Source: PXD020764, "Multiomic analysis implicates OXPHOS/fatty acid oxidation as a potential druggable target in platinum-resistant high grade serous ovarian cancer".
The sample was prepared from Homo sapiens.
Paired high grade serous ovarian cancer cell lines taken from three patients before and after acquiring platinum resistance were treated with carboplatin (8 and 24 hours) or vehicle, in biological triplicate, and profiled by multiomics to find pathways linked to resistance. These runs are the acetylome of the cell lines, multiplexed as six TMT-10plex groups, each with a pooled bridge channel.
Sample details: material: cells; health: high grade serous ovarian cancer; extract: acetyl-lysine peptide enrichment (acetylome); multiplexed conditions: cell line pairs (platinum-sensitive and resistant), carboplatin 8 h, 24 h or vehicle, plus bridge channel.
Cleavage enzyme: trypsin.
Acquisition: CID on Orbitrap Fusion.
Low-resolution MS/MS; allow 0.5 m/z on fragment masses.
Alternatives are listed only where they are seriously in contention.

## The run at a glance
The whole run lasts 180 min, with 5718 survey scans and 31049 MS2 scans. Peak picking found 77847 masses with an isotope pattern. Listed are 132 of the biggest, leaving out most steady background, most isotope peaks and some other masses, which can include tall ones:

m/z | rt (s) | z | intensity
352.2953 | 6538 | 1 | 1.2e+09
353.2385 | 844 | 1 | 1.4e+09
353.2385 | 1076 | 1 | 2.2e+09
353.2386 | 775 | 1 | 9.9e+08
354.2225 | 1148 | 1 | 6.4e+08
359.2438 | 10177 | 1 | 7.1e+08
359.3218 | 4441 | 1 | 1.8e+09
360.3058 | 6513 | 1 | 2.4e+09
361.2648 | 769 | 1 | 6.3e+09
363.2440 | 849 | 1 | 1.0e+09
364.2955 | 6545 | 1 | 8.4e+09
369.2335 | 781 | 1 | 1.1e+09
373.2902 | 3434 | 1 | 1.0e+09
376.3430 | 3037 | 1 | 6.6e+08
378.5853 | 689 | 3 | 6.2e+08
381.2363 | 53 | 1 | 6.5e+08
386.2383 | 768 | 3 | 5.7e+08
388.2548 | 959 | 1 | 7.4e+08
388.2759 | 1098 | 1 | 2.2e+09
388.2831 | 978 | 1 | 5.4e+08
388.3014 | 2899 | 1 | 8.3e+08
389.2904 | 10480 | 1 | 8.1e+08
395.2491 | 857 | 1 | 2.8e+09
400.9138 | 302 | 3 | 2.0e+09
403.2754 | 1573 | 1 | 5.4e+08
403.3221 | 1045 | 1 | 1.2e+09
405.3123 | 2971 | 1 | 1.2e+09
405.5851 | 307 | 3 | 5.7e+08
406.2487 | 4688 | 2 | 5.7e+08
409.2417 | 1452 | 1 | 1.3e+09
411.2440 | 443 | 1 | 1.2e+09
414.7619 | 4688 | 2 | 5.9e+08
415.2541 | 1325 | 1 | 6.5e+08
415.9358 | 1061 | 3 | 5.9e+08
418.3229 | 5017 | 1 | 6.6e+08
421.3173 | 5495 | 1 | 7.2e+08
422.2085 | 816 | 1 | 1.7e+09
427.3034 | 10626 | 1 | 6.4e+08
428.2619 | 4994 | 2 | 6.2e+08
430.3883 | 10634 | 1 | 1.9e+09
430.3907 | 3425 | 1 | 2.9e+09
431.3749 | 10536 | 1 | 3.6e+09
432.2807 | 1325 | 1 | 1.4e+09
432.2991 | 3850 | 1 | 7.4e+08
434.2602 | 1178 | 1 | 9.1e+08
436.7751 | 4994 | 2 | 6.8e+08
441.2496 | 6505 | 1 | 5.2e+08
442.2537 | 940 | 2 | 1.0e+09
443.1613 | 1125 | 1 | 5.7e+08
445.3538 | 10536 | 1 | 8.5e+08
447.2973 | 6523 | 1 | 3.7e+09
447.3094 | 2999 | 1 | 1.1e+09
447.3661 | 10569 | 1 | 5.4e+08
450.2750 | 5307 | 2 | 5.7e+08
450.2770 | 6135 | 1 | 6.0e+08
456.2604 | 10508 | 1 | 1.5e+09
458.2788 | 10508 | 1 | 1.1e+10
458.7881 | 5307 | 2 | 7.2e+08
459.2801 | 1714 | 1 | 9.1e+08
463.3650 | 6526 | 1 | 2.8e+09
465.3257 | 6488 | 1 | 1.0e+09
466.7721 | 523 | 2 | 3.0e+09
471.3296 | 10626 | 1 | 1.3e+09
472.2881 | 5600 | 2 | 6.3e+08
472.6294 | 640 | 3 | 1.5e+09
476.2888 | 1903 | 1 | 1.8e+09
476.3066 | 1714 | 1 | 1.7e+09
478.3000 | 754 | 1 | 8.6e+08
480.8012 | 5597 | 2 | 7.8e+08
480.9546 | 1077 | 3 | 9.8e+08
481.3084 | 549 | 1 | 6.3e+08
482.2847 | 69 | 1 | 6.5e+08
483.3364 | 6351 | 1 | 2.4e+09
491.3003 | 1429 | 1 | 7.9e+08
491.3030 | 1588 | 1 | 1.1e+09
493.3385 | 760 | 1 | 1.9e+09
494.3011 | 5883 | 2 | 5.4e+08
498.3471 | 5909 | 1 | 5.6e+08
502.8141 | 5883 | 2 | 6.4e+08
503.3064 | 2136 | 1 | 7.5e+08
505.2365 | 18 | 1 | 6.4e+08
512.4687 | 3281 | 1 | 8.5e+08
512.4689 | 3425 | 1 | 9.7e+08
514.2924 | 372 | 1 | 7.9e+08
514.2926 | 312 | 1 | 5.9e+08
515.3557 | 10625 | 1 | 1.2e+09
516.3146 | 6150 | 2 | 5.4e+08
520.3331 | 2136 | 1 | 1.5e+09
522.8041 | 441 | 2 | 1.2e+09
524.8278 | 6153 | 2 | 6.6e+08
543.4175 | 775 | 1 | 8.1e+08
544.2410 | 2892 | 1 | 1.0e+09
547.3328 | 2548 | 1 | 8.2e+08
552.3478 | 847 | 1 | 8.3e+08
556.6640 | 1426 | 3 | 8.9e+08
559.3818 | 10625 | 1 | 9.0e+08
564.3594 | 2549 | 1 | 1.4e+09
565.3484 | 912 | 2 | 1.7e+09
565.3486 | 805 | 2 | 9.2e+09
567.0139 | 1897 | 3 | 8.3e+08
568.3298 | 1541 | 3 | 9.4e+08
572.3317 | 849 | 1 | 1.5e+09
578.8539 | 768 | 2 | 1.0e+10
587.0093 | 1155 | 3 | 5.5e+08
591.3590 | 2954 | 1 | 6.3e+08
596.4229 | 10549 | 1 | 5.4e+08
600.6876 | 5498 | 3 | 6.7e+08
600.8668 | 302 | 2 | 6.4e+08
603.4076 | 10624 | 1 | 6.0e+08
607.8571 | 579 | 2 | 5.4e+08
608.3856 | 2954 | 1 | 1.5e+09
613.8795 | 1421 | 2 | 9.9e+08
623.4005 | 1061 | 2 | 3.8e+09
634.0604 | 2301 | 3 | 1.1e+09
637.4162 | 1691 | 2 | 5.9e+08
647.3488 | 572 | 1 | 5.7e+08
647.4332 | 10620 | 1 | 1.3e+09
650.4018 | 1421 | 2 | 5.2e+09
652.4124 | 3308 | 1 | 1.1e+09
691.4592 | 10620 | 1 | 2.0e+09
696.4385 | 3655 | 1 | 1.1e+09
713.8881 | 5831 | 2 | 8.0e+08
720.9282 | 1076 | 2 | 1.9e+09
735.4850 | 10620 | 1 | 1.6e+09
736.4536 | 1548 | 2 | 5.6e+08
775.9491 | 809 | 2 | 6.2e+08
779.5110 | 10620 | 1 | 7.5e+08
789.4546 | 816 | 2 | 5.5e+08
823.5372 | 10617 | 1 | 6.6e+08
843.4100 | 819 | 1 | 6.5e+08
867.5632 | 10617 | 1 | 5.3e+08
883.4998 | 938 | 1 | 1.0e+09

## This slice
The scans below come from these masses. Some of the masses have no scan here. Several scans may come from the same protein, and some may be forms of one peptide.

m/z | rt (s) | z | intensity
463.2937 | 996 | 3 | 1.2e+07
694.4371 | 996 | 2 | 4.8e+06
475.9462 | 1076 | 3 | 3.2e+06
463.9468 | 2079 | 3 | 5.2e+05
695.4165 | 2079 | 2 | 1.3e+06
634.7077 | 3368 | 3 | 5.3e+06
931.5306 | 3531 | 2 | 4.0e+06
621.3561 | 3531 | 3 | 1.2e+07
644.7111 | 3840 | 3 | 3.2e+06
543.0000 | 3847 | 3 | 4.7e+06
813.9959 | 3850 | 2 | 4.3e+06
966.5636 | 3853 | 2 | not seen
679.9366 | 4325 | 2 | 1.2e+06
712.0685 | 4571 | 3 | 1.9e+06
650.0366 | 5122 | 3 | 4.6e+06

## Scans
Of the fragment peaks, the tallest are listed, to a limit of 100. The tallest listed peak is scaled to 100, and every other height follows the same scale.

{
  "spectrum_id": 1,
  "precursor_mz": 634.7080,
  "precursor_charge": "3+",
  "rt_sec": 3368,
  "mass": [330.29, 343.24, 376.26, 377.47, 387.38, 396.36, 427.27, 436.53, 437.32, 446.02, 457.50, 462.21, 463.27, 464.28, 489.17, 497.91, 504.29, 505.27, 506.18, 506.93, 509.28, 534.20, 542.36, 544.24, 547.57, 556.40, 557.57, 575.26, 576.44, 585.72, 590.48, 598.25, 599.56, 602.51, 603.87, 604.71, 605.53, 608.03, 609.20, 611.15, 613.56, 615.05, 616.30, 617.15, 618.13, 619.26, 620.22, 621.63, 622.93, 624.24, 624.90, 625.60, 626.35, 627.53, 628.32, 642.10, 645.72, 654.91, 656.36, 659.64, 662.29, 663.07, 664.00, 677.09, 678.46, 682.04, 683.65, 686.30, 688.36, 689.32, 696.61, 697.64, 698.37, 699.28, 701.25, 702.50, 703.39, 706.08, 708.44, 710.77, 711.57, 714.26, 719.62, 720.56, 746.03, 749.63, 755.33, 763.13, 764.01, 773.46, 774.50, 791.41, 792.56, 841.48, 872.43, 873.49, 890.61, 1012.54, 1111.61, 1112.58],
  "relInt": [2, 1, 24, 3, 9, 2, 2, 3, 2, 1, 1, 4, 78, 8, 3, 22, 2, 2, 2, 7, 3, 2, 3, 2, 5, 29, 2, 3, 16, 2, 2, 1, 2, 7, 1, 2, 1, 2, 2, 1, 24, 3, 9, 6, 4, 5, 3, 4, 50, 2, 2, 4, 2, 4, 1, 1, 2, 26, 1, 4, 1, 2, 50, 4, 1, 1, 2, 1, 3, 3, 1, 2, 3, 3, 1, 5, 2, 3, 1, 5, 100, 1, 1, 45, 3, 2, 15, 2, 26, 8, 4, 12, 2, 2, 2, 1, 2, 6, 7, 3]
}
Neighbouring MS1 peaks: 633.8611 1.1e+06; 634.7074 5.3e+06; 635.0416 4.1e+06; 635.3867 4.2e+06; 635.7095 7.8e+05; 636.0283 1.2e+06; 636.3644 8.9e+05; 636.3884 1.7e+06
Peak labels: [(376.26, "y1"), (463.27, "y2"), (576.44, "y3"), (791.41, "y5"), (755.33, "b5"), (1012.54, "b7"), (506.93, "b7²⁺"), (1111.61, "b8"), (556.40, "b8²⁺"), (613.56, "b9²⁺"), (664.00, "b10²⁺"), (720.56, "b11²⁺"), (764.01, "b12²⁺"), (773.46, "y5-H2O"), (497.91, "b7-H2O²⁺"), (654.91, "b10-H2O²⁺"), (711.57, "b11-H2O²⁺"), (464.28, "y2 iso1"), (792.56, "y5 iso1"), (1112.58, "b8 iso1")]
Proposed peptide: [+229.1629]-INSPNSK[+42.0106]VNTLSK[+229.1629], 99%

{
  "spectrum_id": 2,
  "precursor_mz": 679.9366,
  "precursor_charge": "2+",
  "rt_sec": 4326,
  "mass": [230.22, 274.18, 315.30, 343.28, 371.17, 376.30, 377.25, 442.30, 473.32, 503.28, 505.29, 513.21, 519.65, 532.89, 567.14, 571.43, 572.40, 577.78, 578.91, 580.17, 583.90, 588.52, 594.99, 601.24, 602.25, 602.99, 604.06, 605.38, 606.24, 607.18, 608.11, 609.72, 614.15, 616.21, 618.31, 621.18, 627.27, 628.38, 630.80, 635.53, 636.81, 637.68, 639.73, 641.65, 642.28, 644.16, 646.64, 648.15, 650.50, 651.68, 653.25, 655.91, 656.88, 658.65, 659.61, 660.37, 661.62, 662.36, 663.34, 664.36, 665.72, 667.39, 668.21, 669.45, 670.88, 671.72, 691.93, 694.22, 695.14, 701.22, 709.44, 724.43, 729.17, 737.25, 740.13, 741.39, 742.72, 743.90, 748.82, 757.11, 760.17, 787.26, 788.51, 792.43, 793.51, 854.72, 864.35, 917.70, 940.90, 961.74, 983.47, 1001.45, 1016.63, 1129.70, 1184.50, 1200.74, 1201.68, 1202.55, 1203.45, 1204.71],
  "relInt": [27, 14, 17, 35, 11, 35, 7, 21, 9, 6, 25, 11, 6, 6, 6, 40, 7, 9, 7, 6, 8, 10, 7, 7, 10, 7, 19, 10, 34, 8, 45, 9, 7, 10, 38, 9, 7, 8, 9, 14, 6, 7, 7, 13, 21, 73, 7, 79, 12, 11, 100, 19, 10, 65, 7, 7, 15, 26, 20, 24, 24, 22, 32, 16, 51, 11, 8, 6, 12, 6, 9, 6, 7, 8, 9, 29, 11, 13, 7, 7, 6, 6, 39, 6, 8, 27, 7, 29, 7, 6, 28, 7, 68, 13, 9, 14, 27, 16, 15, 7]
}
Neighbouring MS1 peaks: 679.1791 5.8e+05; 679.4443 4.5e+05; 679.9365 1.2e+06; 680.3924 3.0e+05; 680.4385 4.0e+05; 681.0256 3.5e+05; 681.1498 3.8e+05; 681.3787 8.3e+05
Peak labels: [(376.30, "y1"), (505.29, "y2"), (618.31, "y3"), (788.51, "y4"), (917.70, "y5"), (1016.63, "y6"), (343.28, "b1"), (442.30, "b2"), (571.43, "b3"), (741.39, "b4"), (854.72, "b5"), (983.47, "b6"), (724.43, "b4-NH3"), (315.30, "a1"), (670.88, "prec-H2O²⁺"), (377.25, "y1 iso1"), (572.40, "b3 iso1")]
Proposed peptide: [+229.1629]-IVEK[+42.0106]LEK[+229.1629], 98%

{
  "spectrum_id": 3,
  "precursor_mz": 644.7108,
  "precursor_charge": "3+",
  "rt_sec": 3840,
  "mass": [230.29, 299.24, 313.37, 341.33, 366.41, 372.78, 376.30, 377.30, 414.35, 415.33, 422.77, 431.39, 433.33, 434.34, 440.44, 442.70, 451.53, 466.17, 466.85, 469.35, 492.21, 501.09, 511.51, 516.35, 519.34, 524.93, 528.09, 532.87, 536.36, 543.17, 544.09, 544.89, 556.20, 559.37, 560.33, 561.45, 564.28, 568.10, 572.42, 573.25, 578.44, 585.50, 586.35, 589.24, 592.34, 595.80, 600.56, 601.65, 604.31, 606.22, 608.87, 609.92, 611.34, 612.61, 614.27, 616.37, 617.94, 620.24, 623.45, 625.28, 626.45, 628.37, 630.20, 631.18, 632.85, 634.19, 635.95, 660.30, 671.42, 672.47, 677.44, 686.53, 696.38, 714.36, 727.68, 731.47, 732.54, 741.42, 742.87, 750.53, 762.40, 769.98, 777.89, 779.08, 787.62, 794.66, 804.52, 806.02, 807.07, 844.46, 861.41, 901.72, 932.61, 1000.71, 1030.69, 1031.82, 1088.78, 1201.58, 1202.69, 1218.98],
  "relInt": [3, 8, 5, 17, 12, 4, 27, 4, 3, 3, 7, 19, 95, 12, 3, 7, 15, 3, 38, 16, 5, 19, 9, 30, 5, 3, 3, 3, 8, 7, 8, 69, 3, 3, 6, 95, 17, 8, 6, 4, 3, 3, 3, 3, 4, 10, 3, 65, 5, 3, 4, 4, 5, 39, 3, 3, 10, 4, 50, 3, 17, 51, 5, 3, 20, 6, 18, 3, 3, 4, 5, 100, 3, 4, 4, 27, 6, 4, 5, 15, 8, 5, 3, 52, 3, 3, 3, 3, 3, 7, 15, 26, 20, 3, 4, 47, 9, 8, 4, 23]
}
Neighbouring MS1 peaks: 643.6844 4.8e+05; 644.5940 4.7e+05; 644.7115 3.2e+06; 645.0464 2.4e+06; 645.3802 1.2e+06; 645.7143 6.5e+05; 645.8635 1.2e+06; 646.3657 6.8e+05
Peak labels: [(376.30, "y1"), (433.33, "y2"), (561.45, "y3"), (731.47, "y4"), (366.41, "y4²⁺"), (901.72, "y6"), (451.53, "y6²⁺"), (1000.71, "y7"), (501.09, "y7²⁺"), (794.66, "y14²⁺"), (604.31, "b4"), (762.40, "b6"), (861.41, "b7"), (431.39, "b7²⁺"), (932.61, "b8"), (466.85, "b8²⁺"), (1031.82, "b9"), (516.35, "b9²⁺"), (1088.78, "b10"), (544.89, "b10²⁺"), (1201.58, "b11"), (601.65, "b11²⁺"), (686.53, "b12²⁺"), (750.53, "b13²⁺"), (779.08, "b14²⁺"), (377.30, "y1 iso1"), (434.34, "y2 iso1"), (732.54, "y4 iso1"), (1202.69, "b11 iso1")]
Proposed peptide: [+229.1629]-DTSASAVAVGLK[+42.0106]QGK[+229.1629], 99%

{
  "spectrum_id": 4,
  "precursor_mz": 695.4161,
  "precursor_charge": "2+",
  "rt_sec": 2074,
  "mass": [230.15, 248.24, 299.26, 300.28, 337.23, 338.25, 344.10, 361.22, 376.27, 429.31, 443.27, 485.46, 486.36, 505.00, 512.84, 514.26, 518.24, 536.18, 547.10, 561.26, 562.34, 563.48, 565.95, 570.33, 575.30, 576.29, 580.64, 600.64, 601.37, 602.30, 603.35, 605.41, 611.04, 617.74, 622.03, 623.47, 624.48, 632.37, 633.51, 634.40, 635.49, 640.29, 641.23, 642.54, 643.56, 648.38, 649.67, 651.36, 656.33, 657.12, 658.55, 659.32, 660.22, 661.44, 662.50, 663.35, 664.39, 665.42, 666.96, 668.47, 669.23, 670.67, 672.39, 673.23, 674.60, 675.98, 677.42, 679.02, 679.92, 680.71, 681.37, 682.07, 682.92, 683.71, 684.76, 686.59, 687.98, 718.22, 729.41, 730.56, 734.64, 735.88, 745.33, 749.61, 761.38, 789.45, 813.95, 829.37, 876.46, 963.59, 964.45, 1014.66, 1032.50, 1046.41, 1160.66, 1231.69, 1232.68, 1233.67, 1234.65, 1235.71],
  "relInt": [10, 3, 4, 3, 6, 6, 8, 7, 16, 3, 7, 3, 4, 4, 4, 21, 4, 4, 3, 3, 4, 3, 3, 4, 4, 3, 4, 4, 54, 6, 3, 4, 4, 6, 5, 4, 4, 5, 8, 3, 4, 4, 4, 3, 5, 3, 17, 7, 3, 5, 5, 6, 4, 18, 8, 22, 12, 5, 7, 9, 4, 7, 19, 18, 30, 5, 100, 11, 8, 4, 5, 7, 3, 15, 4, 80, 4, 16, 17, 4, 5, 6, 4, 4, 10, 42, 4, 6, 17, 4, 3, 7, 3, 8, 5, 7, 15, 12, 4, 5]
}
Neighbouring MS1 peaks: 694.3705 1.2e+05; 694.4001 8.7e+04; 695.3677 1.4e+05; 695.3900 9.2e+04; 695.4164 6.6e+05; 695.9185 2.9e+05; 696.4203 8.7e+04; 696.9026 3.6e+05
Peak labels: [(376.27, "y1"), (601.37, "y3"), (672.39, "y4"), (729.41, "y5"), (876.46, "y6"), (344.10, "b1"), (514.26, "b2"), (661.44, "b3"), (789.45, "b5"), (1014.66, "b7"), (761.38, "a5"), (686.59, "prec-H2O²⁺"), (602.30, "y3 iso1"), (662.50, "b3 iso1"), (730.56, "y5 iso1")]
Proposed peptide: [+229.1629]-NK[+42.0106]FGAPQK[+229.1629], 99%

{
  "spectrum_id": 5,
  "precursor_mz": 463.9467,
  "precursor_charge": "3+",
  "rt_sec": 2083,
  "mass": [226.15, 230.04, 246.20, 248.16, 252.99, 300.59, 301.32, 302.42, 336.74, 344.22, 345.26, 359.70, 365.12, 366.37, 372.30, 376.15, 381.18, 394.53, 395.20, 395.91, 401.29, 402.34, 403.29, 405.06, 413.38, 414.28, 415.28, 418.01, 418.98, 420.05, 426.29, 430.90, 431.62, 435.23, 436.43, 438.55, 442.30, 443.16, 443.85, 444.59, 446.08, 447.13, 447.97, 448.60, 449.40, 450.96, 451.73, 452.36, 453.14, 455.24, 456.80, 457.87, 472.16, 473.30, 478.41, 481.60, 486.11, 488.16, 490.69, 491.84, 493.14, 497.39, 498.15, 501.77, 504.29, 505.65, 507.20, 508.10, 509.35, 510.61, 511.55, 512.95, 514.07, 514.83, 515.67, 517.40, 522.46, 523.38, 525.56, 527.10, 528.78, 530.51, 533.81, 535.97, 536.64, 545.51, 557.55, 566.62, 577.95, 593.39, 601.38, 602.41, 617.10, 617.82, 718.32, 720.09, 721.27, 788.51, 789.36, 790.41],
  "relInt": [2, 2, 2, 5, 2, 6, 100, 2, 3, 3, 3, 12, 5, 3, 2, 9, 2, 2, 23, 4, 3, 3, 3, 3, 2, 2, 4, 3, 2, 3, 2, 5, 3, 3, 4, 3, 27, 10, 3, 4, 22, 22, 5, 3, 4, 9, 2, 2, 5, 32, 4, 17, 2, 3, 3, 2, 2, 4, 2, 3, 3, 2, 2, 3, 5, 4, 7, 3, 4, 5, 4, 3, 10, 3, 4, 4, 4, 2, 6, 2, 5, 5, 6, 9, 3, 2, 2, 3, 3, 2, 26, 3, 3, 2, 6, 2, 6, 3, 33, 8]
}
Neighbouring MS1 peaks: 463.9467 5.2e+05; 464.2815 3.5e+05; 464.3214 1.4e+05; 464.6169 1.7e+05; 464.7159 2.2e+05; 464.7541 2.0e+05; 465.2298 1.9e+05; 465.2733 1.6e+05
Same neutral mass as scan 4, at another charge and at about the same time. Shared peaks include that scan's b1, b2, b5, y1 and y3.
Peak labels: [(376.15, "y1"), (504.29, "y2"), (601.38, "y3"), (301.32, "y3²⁺"), (344.22, "b1"), (514.07, "b2"), (718.32, "b4"), (359.70, "b4²⁺"), (789.36, "b5"), (395.20, "b5²⁺"), (457.87, "prec-H2O³⁺"), (602.41, "y3 iso1"), (790.41, "b5 iso1")]
Proposed peptide: [+229.1629]-NK[+42.0106]FGAPQK[+229.1629], 99%

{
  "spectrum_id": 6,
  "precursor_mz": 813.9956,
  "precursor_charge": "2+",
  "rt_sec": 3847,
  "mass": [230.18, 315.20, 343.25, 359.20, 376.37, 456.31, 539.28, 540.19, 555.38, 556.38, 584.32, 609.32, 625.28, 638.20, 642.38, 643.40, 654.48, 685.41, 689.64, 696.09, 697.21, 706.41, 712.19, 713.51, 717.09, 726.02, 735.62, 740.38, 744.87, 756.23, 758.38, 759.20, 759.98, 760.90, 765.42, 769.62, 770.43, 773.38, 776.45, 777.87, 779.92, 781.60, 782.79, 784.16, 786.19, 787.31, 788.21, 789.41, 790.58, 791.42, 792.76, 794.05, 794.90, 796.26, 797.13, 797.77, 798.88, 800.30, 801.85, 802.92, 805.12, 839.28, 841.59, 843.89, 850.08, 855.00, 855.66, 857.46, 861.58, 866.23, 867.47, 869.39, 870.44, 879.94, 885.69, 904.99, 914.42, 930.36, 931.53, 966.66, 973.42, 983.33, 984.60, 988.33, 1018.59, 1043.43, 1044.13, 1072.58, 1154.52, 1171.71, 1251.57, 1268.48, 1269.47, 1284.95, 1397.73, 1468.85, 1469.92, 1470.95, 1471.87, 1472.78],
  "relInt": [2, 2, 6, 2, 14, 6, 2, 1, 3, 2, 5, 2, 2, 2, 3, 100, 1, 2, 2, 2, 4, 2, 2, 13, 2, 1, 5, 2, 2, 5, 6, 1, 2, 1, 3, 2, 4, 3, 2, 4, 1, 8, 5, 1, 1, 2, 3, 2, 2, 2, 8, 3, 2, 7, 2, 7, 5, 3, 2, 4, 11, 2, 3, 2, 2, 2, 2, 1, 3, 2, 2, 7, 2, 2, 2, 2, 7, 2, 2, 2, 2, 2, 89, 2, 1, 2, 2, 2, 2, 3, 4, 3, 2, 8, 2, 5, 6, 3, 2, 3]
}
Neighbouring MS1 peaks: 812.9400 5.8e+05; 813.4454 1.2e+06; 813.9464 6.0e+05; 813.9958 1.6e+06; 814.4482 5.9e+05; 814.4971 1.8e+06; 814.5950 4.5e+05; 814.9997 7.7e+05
Peak labels: [(376.37, "y1"), (643.40, "y3"), (758.38, "y4"), (914.42, "y6"), (1043.43, "y7"), (1171.71, "y8"), (343.25, "b1"), (456.31, "b2"), (584.32, "b3"), (713.51, "b4"), (770.43, "b5"), (869.39, "b6"), (984.60, "b7"), (1251.57, "b9"), (740.38, "y4-H2O"), (1154.52, "y8-NH3"), (841.59, "a6"), (805.12, "prec-H2O²⁺"), (759.20, "y4 iso1"), (870.44, "b6 iso1")]
Proposed peptide: [+229.1629]-ILQEGVDPK[+42.0106]K[+229.1629], 99%

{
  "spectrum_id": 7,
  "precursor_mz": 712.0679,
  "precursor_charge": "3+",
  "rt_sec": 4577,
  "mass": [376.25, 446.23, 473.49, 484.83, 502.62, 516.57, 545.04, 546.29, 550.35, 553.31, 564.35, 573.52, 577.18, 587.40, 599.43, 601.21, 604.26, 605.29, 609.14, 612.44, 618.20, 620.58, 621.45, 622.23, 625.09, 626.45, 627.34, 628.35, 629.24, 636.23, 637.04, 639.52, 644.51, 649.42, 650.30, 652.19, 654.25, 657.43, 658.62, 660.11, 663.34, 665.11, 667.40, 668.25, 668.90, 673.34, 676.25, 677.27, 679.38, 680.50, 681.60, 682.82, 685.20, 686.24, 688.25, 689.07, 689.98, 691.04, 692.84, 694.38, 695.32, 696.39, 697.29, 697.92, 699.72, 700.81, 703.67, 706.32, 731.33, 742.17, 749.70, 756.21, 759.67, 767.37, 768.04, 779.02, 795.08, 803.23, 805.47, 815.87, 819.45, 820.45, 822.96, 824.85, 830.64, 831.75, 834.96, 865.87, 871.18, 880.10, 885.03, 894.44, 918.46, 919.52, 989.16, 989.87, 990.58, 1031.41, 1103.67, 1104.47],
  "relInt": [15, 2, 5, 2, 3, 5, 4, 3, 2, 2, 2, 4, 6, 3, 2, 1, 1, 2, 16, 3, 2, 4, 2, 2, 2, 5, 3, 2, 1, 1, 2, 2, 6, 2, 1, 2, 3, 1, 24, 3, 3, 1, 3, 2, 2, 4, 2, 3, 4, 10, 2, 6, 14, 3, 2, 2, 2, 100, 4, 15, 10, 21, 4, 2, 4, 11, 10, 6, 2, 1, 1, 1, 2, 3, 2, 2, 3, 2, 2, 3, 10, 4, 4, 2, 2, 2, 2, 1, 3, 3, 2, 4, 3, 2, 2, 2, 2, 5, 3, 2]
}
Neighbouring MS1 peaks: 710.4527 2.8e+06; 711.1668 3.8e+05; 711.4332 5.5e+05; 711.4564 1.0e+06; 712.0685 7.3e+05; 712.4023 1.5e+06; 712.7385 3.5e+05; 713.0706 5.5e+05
Peak labels: [(376.25, "y1"), (546.29, "y2"), (819.45, "y4"), (918.46, "y5"), (1103.67, "y7"), (731.33, "b5"), (894.44, "b6"), (1031.41, "b7"), (609.14, "b9²⁺"), (658.62, "b10²⁺"), (820.45, "y4 iso1"), (919.52, "y5 iso1"), (1104.47, "y7 iso1")]
Proposed peptide: [+229.1629]-ALM[+15.9949]GLYHGQVLC[+57.0215]K[+42.0106]K[+229.1629], 99%

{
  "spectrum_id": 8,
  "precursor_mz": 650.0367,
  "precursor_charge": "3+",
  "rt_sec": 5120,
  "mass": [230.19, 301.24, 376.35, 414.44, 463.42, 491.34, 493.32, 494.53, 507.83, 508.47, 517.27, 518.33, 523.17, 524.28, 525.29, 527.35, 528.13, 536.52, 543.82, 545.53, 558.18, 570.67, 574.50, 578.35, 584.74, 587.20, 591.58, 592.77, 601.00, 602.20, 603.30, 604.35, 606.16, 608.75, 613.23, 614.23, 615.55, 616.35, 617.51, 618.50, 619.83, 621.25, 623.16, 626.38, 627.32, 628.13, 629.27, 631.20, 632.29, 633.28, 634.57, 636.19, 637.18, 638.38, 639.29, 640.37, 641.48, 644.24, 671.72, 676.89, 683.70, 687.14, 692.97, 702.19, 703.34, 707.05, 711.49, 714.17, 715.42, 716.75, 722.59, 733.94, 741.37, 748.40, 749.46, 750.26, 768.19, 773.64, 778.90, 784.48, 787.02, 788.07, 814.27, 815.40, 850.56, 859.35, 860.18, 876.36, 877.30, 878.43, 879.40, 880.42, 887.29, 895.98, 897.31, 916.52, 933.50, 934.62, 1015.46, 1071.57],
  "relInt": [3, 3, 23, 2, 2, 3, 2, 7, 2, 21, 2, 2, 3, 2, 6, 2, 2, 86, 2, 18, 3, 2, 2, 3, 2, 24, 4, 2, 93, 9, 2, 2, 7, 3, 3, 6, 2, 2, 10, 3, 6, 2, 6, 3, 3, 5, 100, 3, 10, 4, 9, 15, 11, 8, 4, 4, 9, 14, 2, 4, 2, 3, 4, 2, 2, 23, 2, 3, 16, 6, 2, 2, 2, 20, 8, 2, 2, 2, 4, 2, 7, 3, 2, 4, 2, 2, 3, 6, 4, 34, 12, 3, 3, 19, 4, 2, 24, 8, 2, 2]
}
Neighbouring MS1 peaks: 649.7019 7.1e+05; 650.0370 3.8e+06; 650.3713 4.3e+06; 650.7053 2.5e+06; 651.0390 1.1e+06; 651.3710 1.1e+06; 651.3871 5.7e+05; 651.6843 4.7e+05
Peak labels: [(376.35, "y1"), (748.40, "y4"), (876.36, "y5"), (933.50, "y6"), (617.51, "y8²⁺"), (301.24, "b1"), (545.53, "b3"), (715.42, "b5"), (878.43, "b6"), (1015.46, "b7"), (508.47, "b7²⁺"), (601.00, "b9²⁺"), (707.05, "b11²⁺"), (632.29, "y3-NH3"), (641.48, "b10-H2O²⁺"), (644.24, "prec-H2O³⁺"), (633.28, "y3-NH3 iso1"), (749.46, "y4 iso1"), (877.30, "y5 iso1"), (879.40, "b6 iso1"), (934.62, "y6 iso1")]
Proposed peptide: [+229.1629]-ALMGLYHGQVLC[+57.0215]K[+229.1629], 99%

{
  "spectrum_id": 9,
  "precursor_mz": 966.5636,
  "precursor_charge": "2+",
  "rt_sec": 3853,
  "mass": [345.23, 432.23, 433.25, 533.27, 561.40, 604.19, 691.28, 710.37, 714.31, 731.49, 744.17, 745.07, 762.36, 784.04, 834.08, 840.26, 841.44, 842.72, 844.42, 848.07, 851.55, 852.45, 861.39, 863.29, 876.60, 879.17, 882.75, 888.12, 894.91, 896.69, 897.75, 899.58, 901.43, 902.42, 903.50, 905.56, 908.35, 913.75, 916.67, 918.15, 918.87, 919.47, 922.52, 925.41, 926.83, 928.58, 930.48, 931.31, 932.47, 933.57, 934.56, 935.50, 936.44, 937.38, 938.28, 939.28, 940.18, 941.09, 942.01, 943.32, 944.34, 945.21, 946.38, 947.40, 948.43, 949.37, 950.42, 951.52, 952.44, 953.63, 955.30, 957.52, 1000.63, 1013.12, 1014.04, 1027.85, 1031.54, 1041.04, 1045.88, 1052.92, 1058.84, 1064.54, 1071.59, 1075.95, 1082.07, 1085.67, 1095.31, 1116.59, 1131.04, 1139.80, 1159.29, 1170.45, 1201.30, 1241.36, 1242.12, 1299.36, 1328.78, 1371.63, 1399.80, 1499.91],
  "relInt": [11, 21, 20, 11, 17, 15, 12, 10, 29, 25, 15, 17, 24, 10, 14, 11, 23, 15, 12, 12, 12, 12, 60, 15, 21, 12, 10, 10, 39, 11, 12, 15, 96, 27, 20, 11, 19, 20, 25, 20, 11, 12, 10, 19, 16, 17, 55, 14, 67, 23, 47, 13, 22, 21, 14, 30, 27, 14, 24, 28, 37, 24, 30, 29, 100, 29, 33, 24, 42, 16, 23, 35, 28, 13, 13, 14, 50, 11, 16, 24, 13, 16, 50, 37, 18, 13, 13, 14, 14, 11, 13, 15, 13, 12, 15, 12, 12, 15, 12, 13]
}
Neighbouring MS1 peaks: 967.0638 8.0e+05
Same neutral mass as scan 3, in a different charge state and at about the same time. Recurring here: that scan's b7, b8, b9, y2, y3, y4, y6 and y7.
Peak labels: [(433.25, "y2"), (561.40, "y3"), (731.49, "y4"), (901.43, "y6"), (1000.63, "y7"), (1071.59, "y8"), (1328.78, "y11"), (1399.80, "y12"), (345.23, "b1"), (533.27, "b3"), (604.19, "b4"), (691.28, "b5"), (762.36, "b6"), (861.39, "b7"), (932.47, "b8"), (1031.54, "b9"), (844.42, "y5 or b7-NH3"), (957.52, "prec-H2O²⁺"), (902.42, "y6 iso1"), (933.57, "b8 iso1")]
Proposed peptide: [+229.1629]-DTSASAVAVGLK[+42.0106]QGK[+229.1629], 99%

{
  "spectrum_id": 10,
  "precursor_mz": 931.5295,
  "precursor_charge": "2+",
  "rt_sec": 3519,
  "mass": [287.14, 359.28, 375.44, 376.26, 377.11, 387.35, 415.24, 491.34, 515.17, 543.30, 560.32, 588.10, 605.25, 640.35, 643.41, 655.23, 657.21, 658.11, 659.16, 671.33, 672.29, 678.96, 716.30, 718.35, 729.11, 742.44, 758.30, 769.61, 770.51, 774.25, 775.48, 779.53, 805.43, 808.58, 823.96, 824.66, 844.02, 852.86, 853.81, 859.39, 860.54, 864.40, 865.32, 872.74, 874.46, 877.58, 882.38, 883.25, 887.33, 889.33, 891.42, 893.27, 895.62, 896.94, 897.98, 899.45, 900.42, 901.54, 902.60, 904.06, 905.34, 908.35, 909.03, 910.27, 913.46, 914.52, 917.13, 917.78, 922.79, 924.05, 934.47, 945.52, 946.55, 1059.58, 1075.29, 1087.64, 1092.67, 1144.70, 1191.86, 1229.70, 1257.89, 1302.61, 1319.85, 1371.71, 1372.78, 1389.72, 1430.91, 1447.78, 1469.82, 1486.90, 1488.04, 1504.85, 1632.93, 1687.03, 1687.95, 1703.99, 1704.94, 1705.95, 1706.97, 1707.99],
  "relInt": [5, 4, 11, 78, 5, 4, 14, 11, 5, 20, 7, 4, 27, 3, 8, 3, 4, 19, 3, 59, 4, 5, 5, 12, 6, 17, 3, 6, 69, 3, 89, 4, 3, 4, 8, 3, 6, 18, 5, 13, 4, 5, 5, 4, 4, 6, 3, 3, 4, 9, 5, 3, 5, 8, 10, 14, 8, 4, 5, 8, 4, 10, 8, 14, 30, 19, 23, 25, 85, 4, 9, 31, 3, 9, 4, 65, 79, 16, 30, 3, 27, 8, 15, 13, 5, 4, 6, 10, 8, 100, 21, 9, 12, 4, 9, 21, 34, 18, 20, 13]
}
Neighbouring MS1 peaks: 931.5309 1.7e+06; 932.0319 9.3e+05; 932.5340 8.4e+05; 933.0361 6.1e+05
Peak labels: [(376.26, "y1"), (491.34, "y2"), (605.25, "y3"), (718.35, "y4"), (775.48, "y5"), (945.52, "y6"), (1092.67, "y7"), (1191.86, "y8"), (1319.85, "y9"), (1447.78, "y10"), (287.14, "b1"), (415.24, "b2"), (543.30, "b3"), (671.33, "b4"), (770.51, "b5"), (917.78, "b6"), (1087.64, "b7"), (1144.70, "b8"), (1257.89, "b9"), (1371.71, "b10"), (1486.90, "b11"), (359.28, "y1-NH3"), (1430.91, "y10-NH3"), (899.45, "b6-H2O"), (1469.82, "b11-NH3"), (387.35, "a2"), (643.41, "a4"), (742.44, "a5"), (922.79, "prec-H2O²⁺"), (377.11, "y1 iso1"), (672.29, "b4 iso1"), (900.42, "b6-H2O iso1"), (946.55, "y6 iso1"), (1372.78, "b10 iso1"), (1488.04, "b11 iso1")]
Proposed peptide: [+229.1629]-GQQQVFK[+42.0106]GLNDK[+229.1629], 99%

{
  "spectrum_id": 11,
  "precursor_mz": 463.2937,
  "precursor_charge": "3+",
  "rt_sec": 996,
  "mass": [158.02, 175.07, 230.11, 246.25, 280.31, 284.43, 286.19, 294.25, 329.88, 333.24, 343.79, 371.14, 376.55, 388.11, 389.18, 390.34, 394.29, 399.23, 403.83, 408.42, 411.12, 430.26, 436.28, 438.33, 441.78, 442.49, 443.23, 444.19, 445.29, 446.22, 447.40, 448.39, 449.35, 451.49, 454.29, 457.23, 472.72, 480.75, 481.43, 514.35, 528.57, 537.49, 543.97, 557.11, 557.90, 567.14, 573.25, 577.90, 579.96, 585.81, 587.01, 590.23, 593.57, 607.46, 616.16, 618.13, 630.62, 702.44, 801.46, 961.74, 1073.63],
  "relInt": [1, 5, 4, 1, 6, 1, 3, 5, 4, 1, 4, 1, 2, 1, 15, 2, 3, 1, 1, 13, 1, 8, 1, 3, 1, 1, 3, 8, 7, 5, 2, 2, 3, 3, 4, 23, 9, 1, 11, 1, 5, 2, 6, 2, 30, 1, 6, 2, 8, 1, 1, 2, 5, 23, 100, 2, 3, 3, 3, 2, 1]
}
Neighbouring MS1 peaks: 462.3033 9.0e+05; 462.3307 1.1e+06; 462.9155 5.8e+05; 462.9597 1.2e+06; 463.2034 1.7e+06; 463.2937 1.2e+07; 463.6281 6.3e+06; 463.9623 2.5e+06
Peak labels: [(175.07, "y1"), (444.19, "y3"), (573.25, "y4"), (702.44, "y5"), (801.46, "y6"), (294.25, "b1²⁺"), (408.42, "b3²⁺"), (472.72, "b4²⁺"), (557.90, "b5²⁺"), (607.46, "b6²⁺"), (457.23, "prec-H2O³⁺")]
Proposed peptide: [+229.1629]-K[+229.1629]VEEK[+42.0106]VR, 99%

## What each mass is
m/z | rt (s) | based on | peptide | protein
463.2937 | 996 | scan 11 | [+229.1629]-K[+229.1629]VEEK[+42.0106]VR | HADHA
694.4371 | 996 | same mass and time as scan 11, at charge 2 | [+229.1629]-K[+229.1629]VEEK[+42.0106]VR | HADHA
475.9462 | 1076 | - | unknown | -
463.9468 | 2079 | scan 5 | [+229.1629]-NK[+42.0106]FGAPQK[+229.1629] | HADHA
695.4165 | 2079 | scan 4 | [+229.1629]-NK[+42.0106]FGAPQK[+229.1629] | HADHA
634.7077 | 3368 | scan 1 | [+229.1629]-INSPNSK[+42.0106]VNTLSK[+229.1629] | HADHA
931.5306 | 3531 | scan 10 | [+229.1629]-GQQQVFK[+42.0106]GLNDK[+229.1629] | HADHA
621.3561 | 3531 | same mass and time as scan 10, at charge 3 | [+229.1629]-GQQQVFK[+42.0106]GLNDK[+229.1629] | HADHA
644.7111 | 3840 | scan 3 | [+229.1629]-DTSASAVAVGLK[+42.0106]QGK[+229.1629] | HADHA
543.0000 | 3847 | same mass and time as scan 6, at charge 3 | [+229.1629]-ILQEGVDPK[+42.0106]K[+229.1629] | HADHA
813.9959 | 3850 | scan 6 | [+229.1629]-ILQEGVDPK[+42.0106]K[+229.1629] | HADHA
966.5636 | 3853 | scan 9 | [+229.1629]-DTSASAVAVGLK[+42.0106]QGK[+229.1629] | HADHA
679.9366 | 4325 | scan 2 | [+229.1629]-IVEK[+42.0106]LEK[+229.1629] | HADHA (or a close relative)
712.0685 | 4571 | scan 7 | [+229.1629]-ALM[+15.9949]GLYHGQVLC[+57.0215]K[+42.0106]K[+229.1629] | HADHA
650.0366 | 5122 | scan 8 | [+229.1629]-ALMGLYHGQVLC[+57.0215]K[+229.1629] | HADHA

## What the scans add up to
- Scans 1, 2, 3, 4, 5, 6, 7, 8, 9, 10 and 11: 9 peptides of Trifunctional enzyme subunit alpha, mitochondrial (HADHA, P40939). These scans cover residues 54-66, 126-132, 285-291, 338-359, 400-411, 520-534 and 561-570 of its 763 residues. 1 of the peptides could also come from a close relative.